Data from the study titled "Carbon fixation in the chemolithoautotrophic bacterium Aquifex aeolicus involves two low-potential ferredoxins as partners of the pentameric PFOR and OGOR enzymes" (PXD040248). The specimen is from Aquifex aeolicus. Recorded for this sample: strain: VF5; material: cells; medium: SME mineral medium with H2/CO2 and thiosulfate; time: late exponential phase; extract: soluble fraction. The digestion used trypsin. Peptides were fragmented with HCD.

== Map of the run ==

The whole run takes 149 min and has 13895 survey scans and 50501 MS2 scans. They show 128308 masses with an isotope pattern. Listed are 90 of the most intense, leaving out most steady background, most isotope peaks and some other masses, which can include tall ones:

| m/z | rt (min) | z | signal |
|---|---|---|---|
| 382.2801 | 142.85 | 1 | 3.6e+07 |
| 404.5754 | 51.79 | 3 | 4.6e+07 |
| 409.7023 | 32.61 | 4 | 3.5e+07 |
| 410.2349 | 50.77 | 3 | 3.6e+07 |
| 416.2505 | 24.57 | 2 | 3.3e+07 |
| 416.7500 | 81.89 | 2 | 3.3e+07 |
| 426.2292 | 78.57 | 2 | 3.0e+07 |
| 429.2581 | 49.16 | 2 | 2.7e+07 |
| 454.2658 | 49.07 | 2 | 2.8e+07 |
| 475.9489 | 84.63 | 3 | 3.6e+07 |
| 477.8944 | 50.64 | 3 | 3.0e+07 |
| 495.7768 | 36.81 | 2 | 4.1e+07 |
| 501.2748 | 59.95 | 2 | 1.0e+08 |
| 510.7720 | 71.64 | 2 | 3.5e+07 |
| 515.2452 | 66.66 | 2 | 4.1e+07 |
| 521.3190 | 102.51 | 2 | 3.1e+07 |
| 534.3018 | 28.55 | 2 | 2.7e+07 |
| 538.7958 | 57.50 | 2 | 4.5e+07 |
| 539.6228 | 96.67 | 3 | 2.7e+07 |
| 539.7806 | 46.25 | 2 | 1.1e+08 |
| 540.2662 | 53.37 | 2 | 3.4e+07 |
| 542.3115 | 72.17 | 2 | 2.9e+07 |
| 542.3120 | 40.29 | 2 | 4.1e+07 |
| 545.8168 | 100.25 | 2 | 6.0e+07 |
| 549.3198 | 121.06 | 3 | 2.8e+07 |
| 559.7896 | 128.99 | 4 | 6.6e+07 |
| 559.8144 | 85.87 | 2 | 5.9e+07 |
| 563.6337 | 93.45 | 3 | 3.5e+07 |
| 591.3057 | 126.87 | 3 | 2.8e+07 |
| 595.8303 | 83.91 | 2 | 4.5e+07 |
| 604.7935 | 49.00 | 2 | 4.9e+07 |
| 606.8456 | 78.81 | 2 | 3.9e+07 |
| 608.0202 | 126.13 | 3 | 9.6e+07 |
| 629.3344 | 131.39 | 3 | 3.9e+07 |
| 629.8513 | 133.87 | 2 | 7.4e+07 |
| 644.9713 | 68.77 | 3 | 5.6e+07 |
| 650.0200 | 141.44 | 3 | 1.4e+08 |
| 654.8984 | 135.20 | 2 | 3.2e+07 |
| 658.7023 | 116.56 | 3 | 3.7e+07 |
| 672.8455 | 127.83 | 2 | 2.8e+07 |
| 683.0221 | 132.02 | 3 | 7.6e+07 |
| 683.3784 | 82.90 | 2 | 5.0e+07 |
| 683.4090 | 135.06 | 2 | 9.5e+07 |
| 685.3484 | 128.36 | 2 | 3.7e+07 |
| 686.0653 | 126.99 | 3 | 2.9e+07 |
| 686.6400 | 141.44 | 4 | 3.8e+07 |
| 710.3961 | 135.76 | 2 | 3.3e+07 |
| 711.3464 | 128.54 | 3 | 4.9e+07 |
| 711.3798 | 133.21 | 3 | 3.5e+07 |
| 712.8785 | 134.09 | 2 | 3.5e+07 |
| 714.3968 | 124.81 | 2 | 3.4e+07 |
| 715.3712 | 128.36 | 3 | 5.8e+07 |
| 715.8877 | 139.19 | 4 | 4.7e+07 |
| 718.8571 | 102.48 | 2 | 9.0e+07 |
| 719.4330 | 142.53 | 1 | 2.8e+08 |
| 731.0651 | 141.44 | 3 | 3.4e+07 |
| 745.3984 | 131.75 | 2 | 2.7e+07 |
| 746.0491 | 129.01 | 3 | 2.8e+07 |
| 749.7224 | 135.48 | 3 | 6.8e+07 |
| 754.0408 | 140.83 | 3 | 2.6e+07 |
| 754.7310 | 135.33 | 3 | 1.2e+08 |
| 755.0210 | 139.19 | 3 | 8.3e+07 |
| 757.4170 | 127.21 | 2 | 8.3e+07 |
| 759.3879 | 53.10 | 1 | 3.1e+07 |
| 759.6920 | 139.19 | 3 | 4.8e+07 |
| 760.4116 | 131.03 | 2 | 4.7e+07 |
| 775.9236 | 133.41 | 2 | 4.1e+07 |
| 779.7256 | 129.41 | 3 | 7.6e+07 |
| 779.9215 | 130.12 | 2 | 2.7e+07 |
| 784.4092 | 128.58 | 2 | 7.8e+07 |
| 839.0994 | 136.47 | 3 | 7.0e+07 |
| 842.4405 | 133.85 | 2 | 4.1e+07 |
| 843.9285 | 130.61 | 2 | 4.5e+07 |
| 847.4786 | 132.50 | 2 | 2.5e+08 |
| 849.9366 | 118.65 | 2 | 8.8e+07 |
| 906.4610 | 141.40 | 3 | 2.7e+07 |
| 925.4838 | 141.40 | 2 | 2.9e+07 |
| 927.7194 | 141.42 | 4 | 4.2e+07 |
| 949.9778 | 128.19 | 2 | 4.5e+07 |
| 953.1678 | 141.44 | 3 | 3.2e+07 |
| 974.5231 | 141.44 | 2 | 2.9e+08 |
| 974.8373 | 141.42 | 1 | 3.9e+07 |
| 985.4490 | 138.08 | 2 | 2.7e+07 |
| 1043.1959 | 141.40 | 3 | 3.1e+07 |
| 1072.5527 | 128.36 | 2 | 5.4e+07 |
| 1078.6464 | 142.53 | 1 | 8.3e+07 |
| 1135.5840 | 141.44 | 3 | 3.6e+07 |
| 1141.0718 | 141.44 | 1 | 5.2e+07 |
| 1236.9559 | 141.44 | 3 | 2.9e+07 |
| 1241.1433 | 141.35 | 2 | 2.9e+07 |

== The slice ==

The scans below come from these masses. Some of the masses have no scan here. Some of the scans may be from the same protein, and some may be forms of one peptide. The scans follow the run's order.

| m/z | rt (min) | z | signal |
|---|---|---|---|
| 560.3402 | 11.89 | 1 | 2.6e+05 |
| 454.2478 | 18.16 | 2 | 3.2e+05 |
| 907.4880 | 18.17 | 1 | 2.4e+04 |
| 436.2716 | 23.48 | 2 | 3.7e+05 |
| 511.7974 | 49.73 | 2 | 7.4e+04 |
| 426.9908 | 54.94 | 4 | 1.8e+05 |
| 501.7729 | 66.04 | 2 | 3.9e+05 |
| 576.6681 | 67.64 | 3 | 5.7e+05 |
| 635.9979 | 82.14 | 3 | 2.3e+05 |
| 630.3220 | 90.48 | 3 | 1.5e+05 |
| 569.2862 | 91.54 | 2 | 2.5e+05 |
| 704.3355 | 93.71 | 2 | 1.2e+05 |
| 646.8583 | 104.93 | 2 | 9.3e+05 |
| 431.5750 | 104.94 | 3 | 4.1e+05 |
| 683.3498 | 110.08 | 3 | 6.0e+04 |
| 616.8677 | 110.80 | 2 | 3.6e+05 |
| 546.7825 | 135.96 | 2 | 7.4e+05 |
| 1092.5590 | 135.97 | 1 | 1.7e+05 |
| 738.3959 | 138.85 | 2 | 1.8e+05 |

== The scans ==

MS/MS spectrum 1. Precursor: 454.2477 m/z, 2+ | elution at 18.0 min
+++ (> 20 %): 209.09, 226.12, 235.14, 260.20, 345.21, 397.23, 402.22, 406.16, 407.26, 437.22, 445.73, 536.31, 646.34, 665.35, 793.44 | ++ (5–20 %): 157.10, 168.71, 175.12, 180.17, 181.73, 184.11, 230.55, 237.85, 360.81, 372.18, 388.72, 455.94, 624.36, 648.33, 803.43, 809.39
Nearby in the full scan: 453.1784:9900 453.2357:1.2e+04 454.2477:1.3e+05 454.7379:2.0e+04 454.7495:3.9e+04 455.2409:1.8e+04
Ions assigned: {"665.35": "y5", "445.73": "prec-NH3++", "397.23": "y6++", "226.12": "b2-NH3", "407.26": "y3", "406.16": "internal EEF", "536.31": "y4", "260.20": "y2", "793.44": "y6", "372.18": "b3", "648.33": "y5-NH3", "388.72": "y6-NH3++"}
Sequence: NKEEFLK
Probability correct: 0.99

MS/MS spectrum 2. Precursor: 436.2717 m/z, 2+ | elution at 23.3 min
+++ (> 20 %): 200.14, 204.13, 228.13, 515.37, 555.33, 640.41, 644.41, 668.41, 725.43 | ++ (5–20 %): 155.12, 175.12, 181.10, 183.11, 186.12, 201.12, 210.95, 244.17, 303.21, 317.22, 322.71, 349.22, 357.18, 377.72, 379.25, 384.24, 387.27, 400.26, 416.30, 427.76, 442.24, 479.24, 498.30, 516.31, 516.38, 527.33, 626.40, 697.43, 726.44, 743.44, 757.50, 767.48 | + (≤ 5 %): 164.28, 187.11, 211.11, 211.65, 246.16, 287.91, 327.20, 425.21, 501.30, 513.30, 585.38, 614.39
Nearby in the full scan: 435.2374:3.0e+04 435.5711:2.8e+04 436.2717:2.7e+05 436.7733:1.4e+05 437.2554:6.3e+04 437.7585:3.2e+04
Ions assigned: {"644.41": "y5", "200.14": "a2", "515.37": "y4", "228.13": "b2", "725.43": "b6", "626.40": "y5-H2O", "416.30": "y3", "357.18": "b3", "427.76": "prec-NH3++", "757.50": "y6", "498.30": "internal EVIR", "379.25": "y6++", "697.43": "a6", "322.71": "y5++", "303.21": "y2", "211.11": "b2-NH3"}
Sequence: NLEVIRK
Probability correct: 0.90
Likely co-fragmented peptide: GREVILGK, charge 2, m/z 436.27; its peaks: y2 204.13, y3 317.22, b4 442.24, b5 555.33, b6 668.41

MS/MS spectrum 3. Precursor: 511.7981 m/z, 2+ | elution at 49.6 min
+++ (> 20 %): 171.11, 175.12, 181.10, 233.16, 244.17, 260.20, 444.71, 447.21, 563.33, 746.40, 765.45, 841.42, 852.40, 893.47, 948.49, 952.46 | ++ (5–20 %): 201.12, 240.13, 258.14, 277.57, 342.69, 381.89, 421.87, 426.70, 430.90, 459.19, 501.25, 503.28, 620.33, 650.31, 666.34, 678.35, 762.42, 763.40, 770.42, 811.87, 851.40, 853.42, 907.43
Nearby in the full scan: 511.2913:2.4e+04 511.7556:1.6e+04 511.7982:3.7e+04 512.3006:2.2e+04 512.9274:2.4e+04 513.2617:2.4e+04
Ions assigned: {"765.45": "y7", "260.20": "y2", "763.40": "b7", "240.13": "b2-H2O", "503.28": "prec-NH3++", "258.14": "b2", "650.31": "b6"}
Sequence: KESSFAILK
Probability correct: 0.90

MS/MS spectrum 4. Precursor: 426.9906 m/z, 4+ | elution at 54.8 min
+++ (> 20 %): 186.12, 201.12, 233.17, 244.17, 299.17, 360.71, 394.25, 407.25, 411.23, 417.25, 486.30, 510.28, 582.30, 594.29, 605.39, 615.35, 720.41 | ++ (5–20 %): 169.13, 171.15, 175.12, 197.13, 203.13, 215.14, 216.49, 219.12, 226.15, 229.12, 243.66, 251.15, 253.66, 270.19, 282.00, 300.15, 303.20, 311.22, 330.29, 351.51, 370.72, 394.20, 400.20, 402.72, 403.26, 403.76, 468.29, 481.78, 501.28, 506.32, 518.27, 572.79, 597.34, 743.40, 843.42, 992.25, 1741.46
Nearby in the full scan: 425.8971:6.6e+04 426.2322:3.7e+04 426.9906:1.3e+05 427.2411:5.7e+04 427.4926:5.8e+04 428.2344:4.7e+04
Ions assigned: {"360.71": "b6++", "486.30": "y5", "510.28": "b9++", "720.41": "b6", "244.17": "y2", "407.25": "b3", "299.17": "y6-H2O++", "615.35": "y6", "417.25": "b7++", "186.12": "internal GK", "201.12": "internal DL-CO", "605.39": "b5", "506.32": "b4", "597.34": "y6-H2O", "481.78": "b8++", "243.66": "y5++", "253.66": "b4++", "226.15": "y2-H2O", "501.28": "b9-H2O++", "743.40": "y8", "300.15": "internal LEG", "229.12": "internal DL", "303.20": "b5++", "251.15": "internal LH", "270.19": "b2"}
Sequence: RLHVVDLEGAEGGKPK
Probability correct: 0.99

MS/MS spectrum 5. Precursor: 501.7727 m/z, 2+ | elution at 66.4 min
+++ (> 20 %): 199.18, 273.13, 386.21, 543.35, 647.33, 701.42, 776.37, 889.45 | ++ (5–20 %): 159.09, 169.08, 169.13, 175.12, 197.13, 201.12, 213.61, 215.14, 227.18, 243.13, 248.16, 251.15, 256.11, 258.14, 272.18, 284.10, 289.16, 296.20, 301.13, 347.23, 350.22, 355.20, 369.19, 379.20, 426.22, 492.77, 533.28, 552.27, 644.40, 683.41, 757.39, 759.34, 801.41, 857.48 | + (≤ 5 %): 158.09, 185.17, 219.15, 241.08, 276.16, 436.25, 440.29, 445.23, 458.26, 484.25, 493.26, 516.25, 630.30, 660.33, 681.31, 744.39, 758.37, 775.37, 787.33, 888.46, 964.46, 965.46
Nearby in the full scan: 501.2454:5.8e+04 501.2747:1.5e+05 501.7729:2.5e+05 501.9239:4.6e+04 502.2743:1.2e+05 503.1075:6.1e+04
Ions assigned: {"776.37": "y6", "199.18": "a2", "889.45": "y7", "647.33": "y5", "386.21": "y3", "227.18": "b2", "533.28": "y4", "289.16": "y2", "175.12": "y1", "215.14": "internal LE-CO", "369.19": "y3-NH3", "243.13": "internal LE", "759.34": "y6-NH3", "492.77": "prec-H2O++", "158.09": "y1-NH3", "445.23": "y7++", "630.30": "y5-NH3", "493.26": "prec-NH3++", "516.25": "y4-NH3"}
Sequence: ILENFPNR
Probability correct: 0.99

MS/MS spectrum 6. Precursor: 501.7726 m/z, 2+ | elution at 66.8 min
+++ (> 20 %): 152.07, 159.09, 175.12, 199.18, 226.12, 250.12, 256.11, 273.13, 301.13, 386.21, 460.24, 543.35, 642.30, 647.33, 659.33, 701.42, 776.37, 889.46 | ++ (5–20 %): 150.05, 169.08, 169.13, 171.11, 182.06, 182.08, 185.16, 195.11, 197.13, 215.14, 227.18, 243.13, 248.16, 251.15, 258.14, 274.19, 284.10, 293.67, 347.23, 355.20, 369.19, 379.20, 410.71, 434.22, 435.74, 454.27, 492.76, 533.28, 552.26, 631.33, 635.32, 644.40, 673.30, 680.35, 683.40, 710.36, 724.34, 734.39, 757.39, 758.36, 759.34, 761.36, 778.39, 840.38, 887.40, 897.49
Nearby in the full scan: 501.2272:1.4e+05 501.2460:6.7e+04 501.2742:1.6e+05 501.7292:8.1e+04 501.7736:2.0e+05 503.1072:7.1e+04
Same precursor as scan 5 and at about the same time. Shared peaks include scan 5's b2, y1, y3, y4, y5, y6 and y7.
Ions assigned: {"776.37": "y6", "199.18": "a2", "647.33": "y5", "889.46": "y7", "386.21": "y3", "175.12": "y1", "227.18": "b2", "533.28": "y4", "369.19": "y3-NH3", "759.34": "y6-NH3", "758.36": "y6-H2O"}
Sequence: ILENFPNR
Probability correct: 0.99

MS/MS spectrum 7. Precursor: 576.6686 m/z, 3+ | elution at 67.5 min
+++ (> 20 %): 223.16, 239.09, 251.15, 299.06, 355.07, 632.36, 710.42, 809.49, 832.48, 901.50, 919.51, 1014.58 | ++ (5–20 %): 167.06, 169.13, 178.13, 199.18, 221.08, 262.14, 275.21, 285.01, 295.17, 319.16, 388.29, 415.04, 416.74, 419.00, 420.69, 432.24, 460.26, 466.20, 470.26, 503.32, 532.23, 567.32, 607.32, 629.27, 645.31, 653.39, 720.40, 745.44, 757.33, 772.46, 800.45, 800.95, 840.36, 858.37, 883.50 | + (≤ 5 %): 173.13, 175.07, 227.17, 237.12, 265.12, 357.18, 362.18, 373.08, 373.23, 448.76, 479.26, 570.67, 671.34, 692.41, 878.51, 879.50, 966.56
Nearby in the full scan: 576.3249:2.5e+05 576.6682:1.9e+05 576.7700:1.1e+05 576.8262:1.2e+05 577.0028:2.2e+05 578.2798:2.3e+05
Ions assigned: {"710.42": "b8", "901.50": "y8-H2O", "919.51": "y8", "832.48": "y7", "809.49": "b9", "632.36": "y5", "745.44": "y6", "460.26": "y8++", "275.21": "y2", "503.32": "y4", "388.29": "y3", "800.95": "y16++ isotope", "416.74": "y7++", "800.45": "y16++", "653.39": "b7", "570.67": "prec-H2O+++", "692.41": "b8-H2O", "448.76": "b10++", "878.51": "b10-H2O", "373.23": "y6++", "879.50": "b10-NH3"}
Sequence: KPVIASGGVSSLEDIKK
Probability correct: 0.99
Likely co-fragmented peptide: HIEVQILGDK, charge 2, m/z 576.32; its peaks: b2 251.15, y2 262.14, y3 319.16, y4 432.24, b4 479.26, b5 607.32, b6 720.40, y7 772.46, y9 1014.58

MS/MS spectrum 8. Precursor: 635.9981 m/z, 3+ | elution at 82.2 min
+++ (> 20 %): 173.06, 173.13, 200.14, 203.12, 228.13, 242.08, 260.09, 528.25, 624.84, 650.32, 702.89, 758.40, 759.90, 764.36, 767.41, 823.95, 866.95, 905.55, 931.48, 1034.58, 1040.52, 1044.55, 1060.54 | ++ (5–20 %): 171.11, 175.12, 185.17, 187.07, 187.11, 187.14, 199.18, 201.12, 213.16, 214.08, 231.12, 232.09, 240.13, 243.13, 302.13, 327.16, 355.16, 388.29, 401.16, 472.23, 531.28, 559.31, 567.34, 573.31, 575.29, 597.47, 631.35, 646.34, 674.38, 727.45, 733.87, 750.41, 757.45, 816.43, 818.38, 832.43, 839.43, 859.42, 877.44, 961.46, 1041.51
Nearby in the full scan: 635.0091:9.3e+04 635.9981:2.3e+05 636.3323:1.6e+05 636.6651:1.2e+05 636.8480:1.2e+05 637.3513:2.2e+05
Ions assigned: {"702.89": "y12++", "767.41": "y13++", "905.55": "y7", "260.09": "b3", "624.84": "y10++", "1034.58": "y8", "242.08": "b3-H2O", "173.06": "b2", "823.95": "y14++", "758.40": "y13-H2O++", "232.09": "a3", "674.38": "y11++", "355.16": "b4-H2O", "401.16": "internal EGVD", "388.29": "y3", "567.34": "y9++", "631.35": "internal PYKEI"}
Sequence: DGSLEGVDVEPYKEIKK
Probability correct: 0.99

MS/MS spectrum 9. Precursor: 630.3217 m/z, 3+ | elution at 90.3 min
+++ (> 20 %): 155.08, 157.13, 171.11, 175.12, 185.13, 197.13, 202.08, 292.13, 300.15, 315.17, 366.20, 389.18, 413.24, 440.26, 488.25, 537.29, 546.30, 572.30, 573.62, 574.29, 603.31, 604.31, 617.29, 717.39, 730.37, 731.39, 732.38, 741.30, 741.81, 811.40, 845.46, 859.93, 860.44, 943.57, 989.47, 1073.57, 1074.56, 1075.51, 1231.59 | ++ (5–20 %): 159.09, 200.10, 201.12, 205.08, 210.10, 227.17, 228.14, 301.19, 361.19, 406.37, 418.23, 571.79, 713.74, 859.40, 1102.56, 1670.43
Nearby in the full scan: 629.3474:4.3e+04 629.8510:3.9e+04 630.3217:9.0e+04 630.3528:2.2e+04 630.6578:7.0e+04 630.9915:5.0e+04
Ions assigned: {"731.39": "y6", "573.62": "y15+++", "860.44": "y7", "300.15": "internal AVE", "811.40": "y14++", "389.18": "internal PGYA", "859.93": "y15++", "989.47": "y8", "1231.59": "y10", "617.29": "internal PGYAVE", "413.24": "internal AVEL", "488.25": "b5", "171.11": "b2", "292.13": "internal GYA", "366.20": "y6++", "1102.56": "y9"}
Sequence: GIPGYAVELEEPEKETK
Probability correct: 0.99

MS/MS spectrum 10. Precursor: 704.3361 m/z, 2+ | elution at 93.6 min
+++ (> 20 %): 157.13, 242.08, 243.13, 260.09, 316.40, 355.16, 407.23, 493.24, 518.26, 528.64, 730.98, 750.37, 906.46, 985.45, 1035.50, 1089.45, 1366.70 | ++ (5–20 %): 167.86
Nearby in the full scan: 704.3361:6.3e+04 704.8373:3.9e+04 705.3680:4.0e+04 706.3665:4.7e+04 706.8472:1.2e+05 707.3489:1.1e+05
Relative to scan 8, the neutral mass is about 498.31 Da lighter. Shared peaks include scan 8's b3. Shifted by that mass, divided by the ion's charge: scan 8's y7 to 407.23 (y3 here), y13++ to 518.26 (y9++ here).
Ions assigned: {"906.46": "y8", "1035.50": "y9", "407.23": "y3", "260.09": "b3", "242.08": "b3-H2O", "750.37": "y6", "518.26": "y9++", "243.13": "internal LE", "355.16": "b4-H2O"}
Sequence: DGSLEGVDVEPYK
Probability correct: 0.90

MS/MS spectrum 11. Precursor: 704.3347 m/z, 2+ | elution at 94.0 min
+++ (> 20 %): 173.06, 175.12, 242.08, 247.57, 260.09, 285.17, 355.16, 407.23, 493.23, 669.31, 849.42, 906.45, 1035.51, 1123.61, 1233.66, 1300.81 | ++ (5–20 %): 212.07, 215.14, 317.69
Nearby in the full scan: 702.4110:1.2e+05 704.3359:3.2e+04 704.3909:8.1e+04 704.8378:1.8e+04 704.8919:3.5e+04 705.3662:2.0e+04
The same precursor as scan 10 and at about the same time. Shared peaks include scan 10's b3, y3, y8 and y9.
Ions assigned: {"906.45": "y8", "407.23": "y3", "1035.51": "y9", "260.09": "b3", "242.08": "b3-H2O", "355.16": "b4-H2O", "173.06": "b2"}
Sequence: DGSLEGVDVEPYK
Probability correct: 0.99

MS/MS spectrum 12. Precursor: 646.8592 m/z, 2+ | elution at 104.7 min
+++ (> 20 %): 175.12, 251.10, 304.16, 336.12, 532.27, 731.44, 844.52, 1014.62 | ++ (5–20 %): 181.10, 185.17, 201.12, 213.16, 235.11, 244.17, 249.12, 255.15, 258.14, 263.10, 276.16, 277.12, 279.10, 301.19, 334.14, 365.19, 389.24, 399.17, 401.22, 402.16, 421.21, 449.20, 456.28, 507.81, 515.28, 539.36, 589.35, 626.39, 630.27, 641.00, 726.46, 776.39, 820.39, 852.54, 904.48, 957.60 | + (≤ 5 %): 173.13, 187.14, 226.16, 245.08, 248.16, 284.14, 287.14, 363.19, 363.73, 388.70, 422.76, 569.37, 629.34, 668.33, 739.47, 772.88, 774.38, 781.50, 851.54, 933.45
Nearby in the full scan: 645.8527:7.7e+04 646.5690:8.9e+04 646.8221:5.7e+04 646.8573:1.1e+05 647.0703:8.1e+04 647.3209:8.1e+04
Ions assigned: {"251.10": "a2", "336.12": "b3", "844.52": "y7", "1014.62": "y9", "731.44": "y6", "279.10": "b2", "507.81": "y9++", "449.20": "b4", "276.16": "y2", "389.24": "y3", "904.48": "b8", "589.35": "y10++", "456.28": "internal IDKV", "957.60": "y8", "421.21": "a4", "258.14": "y2-H2O", "422.76": "y7++"}
Sequence: DYGLIDKVIEK
Probability correct: 0.99

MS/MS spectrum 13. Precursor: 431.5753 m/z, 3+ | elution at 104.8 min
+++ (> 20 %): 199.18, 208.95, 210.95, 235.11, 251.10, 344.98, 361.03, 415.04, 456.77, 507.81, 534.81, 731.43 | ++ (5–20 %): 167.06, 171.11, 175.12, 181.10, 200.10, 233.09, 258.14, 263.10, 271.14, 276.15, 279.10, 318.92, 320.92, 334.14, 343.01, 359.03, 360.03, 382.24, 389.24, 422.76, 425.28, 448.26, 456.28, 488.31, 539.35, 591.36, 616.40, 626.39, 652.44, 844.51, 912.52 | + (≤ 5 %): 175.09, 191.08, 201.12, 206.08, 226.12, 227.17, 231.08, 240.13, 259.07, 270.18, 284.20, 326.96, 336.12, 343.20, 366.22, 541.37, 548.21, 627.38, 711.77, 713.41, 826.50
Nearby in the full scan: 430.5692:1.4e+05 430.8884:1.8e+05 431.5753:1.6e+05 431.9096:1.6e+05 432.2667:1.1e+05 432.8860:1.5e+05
The same neutral mass as scan 12, at another charge and at about the same time. Shared peaks include that scan's b2, b3, y2, y3, y6, y7, y7++ and y9++.
Ions assigned: {"251.10": "a2", "731.43": "y6", "507.81": "y9++", "422.76": "y7++", "844.51": "y7", "616.40": "y5", "389.24": "y3", "258.14": "y2-H2O", "488.31": "y4", "456.28": "internal IDKV", "279.10": "b2", "276.15": "y2", "284.20": "internal GLI", "366.22": "y6++", "336.12": "b3", "343.20": "internal DKV", "713.41": "y6-H2O", "826.50": "y7-H2O"}
Sequence: DYGLIDKVIEK
Probability correct: 0.99

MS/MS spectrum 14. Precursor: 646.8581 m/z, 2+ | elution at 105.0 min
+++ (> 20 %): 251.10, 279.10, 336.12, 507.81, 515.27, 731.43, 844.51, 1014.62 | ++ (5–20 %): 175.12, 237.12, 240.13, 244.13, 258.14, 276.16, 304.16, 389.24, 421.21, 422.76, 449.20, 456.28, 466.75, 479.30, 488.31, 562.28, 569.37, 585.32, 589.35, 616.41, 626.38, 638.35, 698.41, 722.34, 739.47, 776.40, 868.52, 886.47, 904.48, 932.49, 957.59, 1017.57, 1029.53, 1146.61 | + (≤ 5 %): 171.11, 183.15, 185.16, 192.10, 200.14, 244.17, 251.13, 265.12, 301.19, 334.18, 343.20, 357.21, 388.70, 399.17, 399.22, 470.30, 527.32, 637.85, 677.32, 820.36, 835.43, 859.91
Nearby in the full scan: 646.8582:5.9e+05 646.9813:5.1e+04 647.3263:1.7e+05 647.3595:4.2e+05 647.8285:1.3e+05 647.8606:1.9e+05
The same precursor as scan 12 and at about the same time. Recurring here: scan 12's y3, y6, y7, y7++, y8, y9, y9++ and y10++.
Ions assigned: {"251.10": "a2", "336.12": "b3", "844.51": "y7", "1014.62": "y9", "507.81": "y9++", "279.10": "b2", "731.43": "y6", "589.35": "y10++", "904.48": "b8", "258.14": "y2-H2O", "616.41": "y5", "449.20": "b4", "276.16": "y2", "1017.57": "b9", "389.24": "y3", "456.28": "internal IDKV", "957.59": "y8", "421.21": "a4", "488.31": "y4", "422.76": "y7++", "479.30": "y8++", "638.35": "prec-NH3++", "562.28": "b5", "244.13": "internal DK", "886.47": "b8-H2O", "1146.61": "b10", "399.22": "internal GLID", "357.21": "y6-H2O++", "470.30": "y4-H2O", "171.11": "internal GL", "343.20": "internal DKV", "334.18": "internal YGL", "677.32": "b6", "637.85": "prec-H2O++"}
Sequence: DYGLIDKVIEK
Probability correct: 0.99

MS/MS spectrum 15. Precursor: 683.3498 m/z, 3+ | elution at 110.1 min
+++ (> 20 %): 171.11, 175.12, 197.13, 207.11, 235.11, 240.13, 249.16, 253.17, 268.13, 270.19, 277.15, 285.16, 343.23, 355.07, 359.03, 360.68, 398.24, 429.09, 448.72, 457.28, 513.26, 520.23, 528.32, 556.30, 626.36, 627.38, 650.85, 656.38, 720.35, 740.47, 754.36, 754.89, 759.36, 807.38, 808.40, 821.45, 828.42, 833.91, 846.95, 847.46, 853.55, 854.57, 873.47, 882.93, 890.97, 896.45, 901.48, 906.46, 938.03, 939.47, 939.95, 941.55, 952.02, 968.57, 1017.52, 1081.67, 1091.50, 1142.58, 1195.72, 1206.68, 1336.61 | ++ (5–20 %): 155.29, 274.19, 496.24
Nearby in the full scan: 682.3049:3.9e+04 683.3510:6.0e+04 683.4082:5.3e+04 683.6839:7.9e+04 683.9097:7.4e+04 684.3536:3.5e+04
Ions assigned: {"807.38": "y7", "720.35": "y6", "360.68": "y6++", "171.11": "b2", "398.24": "b5", "906.46": "y8", "939.47": "y17++", "1142.58": "b11", "1336.61": "y12", "882.93": "y16++", "833.91": "b16-NH3++"}
Sequence: VAIGGWKEETAVSPEEFAK
Probability correct: 0.90

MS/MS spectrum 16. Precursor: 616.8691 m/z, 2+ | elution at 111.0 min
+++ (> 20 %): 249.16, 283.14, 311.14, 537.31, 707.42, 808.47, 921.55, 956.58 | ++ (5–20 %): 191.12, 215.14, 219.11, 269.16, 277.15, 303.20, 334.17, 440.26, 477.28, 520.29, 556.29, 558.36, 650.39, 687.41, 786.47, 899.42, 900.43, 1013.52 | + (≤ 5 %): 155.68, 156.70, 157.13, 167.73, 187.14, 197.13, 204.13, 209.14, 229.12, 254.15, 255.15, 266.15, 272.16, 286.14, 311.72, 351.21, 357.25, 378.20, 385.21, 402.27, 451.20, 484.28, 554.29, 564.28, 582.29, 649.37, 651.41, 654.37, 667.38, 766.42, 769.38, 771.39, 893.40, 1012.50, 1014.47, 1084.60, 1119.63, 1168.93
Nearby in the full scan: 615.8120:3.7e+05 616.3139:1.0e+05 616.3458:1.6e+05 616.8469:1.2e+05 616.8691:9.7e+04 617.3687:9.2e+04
Ions assigned: {"249.16": "a2", "956.58": "y10", "334.17": "b3", "786.47": "y8", "277.15": "b2", "687.41": "y7", "303.20": "y3", "558.36": "y6", "286.14": "internal VEG", "204.13": "y2", "402.27": "y4", "385.21": "internal VEGV", "1119.63": "y11"}
Sequence: LYGIVEGVVVGK
Probability correct: 0.99
Likely co-fragmented peptide: FYLTGIPPAPR, charge 2, m/z 616.35; its peaks: b2 311.14, y4 440.26, y5 537.31, b5 582.29, y7 707.42, y8 808.47, y9 921.55

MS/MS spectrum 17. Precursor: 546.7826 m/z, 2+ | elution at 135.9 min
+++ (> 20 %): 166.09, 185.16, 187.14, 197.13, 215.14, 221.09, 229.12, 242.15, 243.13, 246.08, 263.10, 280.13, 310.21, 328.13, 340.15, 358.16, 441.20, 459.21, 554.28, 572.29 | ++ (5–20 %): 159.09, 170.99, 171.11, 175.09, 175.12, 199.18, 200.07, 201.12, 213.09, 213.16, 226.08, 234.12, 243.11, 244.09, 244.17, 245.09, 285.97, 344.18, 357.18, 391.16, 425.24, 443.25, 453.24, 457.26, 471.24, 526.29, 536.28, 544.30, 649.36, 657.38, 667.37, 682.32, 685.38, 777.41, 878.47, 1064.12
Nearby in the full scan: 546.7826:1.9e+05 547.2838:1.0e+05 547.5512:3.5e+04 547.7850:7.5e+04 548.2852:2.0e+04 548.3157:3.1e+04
Ions assigned: {"572.29": "b5", "166.09": "y1", "358.16": "internal LED", "215.14": "b2", "263.10": "y2-NH3", "187.14": "a2", "310.21": "b3-H2O", "554.28": "b5-H2O", "280.13": "y2", "459.21": "internal TLED", "197.13": "b2-H2O", "229.12": "internal DL", "242.15": "internal LQ", "340.15": "internal LED-H2O", "243.13": "internal LE", "457.26": "b4", "201.12": "internal DL-CO", "357.18": "internal DLQ", "657.38": "a6", "667.37": "b6-H2O", "685.38": "b6", "544.30": "a5", "344.18": "internal TLE", "391.16": "y3-NH3", "243.11": "internal QN", "471.24": "internal LEDL"}
Sequence: ITLEDLQNF
Probability correct: 0.99

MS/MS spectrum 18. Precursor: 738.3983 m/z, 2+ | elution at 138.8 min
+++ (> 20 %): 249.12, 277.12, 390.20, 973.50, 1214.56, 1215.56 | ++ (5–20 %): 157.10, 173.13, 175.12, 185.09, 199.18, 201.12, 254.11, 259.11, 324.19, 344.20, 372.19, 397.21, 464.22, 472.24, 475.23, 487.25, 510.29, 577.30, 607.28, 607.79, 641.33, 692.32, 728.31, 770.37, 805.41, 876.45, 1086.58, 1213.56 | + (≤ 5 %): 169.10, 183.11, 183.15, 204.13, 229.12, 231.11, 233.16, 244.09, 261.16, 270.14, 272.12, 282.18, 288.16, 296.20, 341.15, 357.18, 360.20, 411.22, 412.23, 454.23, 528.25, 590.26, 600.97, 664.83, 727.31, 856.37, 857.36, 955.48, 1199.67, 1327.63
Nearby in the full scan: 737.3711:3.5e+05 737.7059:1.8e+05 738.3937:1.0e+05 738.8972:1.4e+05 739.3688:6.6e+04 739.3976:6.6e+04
Ions assigned: {"973.50": "y9", "277.12": "b2", "390.20": "b3", "249.12": "a2", "1086.58": "y10", "487.25": "y9++", "372.19": "b3-H2O", "201.12": "internal ID-CO", "577.30": "y5", "259.11": "b2-H2O", "510.29": "internal PAIDL", "692.32": "y6", "876.45": "y8", "805.41": "y7", "464.22": "y4", "397.21": "internal PAID", "641.33": "internal PAIDLM", "955.48": "y9-H2O", "204.13": "y2", "282.18": "internal IPA", "233.16": "internal FI-CO", "261.16": "internal FI", "229.12": "internal ID", "1199.67": "y11", "169.10": "internal PA"}
Sequence: EFIIPAIDLMEGK
Probability correct: 0.90

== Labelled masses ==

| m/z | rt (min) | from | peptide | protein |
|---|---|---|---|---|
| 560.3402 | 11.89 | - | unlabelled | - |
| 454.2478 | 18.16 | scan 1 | NKEEFLK | hisA |
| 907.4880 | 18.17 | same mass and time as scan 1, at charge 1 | NKEEFLK | hisA |
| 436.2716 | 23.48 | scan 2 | NLEVIRK | hisA |
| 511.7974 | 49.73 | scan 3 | KESSFAILK | Large ribosomal RNA subunit accumulation protein YceD (O67188) |
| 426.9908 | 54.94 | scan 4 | RLHVVDLEGAEGGKPK | hisA |
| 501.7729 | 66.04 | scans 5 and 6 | ILENFPNR | hisA |
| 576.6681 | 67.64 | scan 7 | KPVIASGGVSSLEDIKK | hisA |
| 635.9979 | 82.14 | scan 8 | DGSLEGVDVEPYKEIKK | hisA |
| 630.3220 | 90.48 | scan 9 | GIPGYAVELEEPEKETK | Large ribosomal RNA subunit accumulation protein YceD (O67188) |
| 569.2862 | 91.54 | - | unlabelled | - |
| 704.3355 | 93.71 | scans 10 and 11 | DGSLEGVDVEPYK | hisA |
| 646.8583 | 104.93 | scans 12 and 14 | DYGLIDKVIEK | clpP |
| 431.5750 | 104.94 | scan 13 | DYGLIDKVIEK | clpP |
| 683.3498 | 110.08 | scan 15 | VAIGGWKEETAVSPEEFAK | hisA |
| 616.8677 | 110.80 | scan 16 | LYGIVEGVVVGK | hisA |
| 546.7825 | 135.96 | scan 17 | ITLEDLQNF | hisA |
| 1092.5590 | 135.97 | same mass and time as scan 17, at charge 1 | ITLEDLQNF | hisA |
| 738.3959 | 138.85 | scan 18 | EFIIPAIDLMEGK | hisA |

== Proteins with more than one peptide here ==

- Scans 1, 2, 4, 5, 6, 7, 8, 10, 11, 15, 16, 17 and 18: 11 peptides of 1-(5-phosphoribosyl)-5-[(5-phosphoribosylamino)methylideneamino] imidazole-4-carboxamide isomerase (hisA, O67328). These scans cover residues 5-17, 50-72, 113-127, 139-157, 175-191, 195-223 and 230-238 of its 238 residues.
- Scans 3 and 9: 2 peptides of Large ribosomal RNA subunit accumulation protein YceD (aq_1103, O67188). These scans cover residues 140-165 of its 174 residues.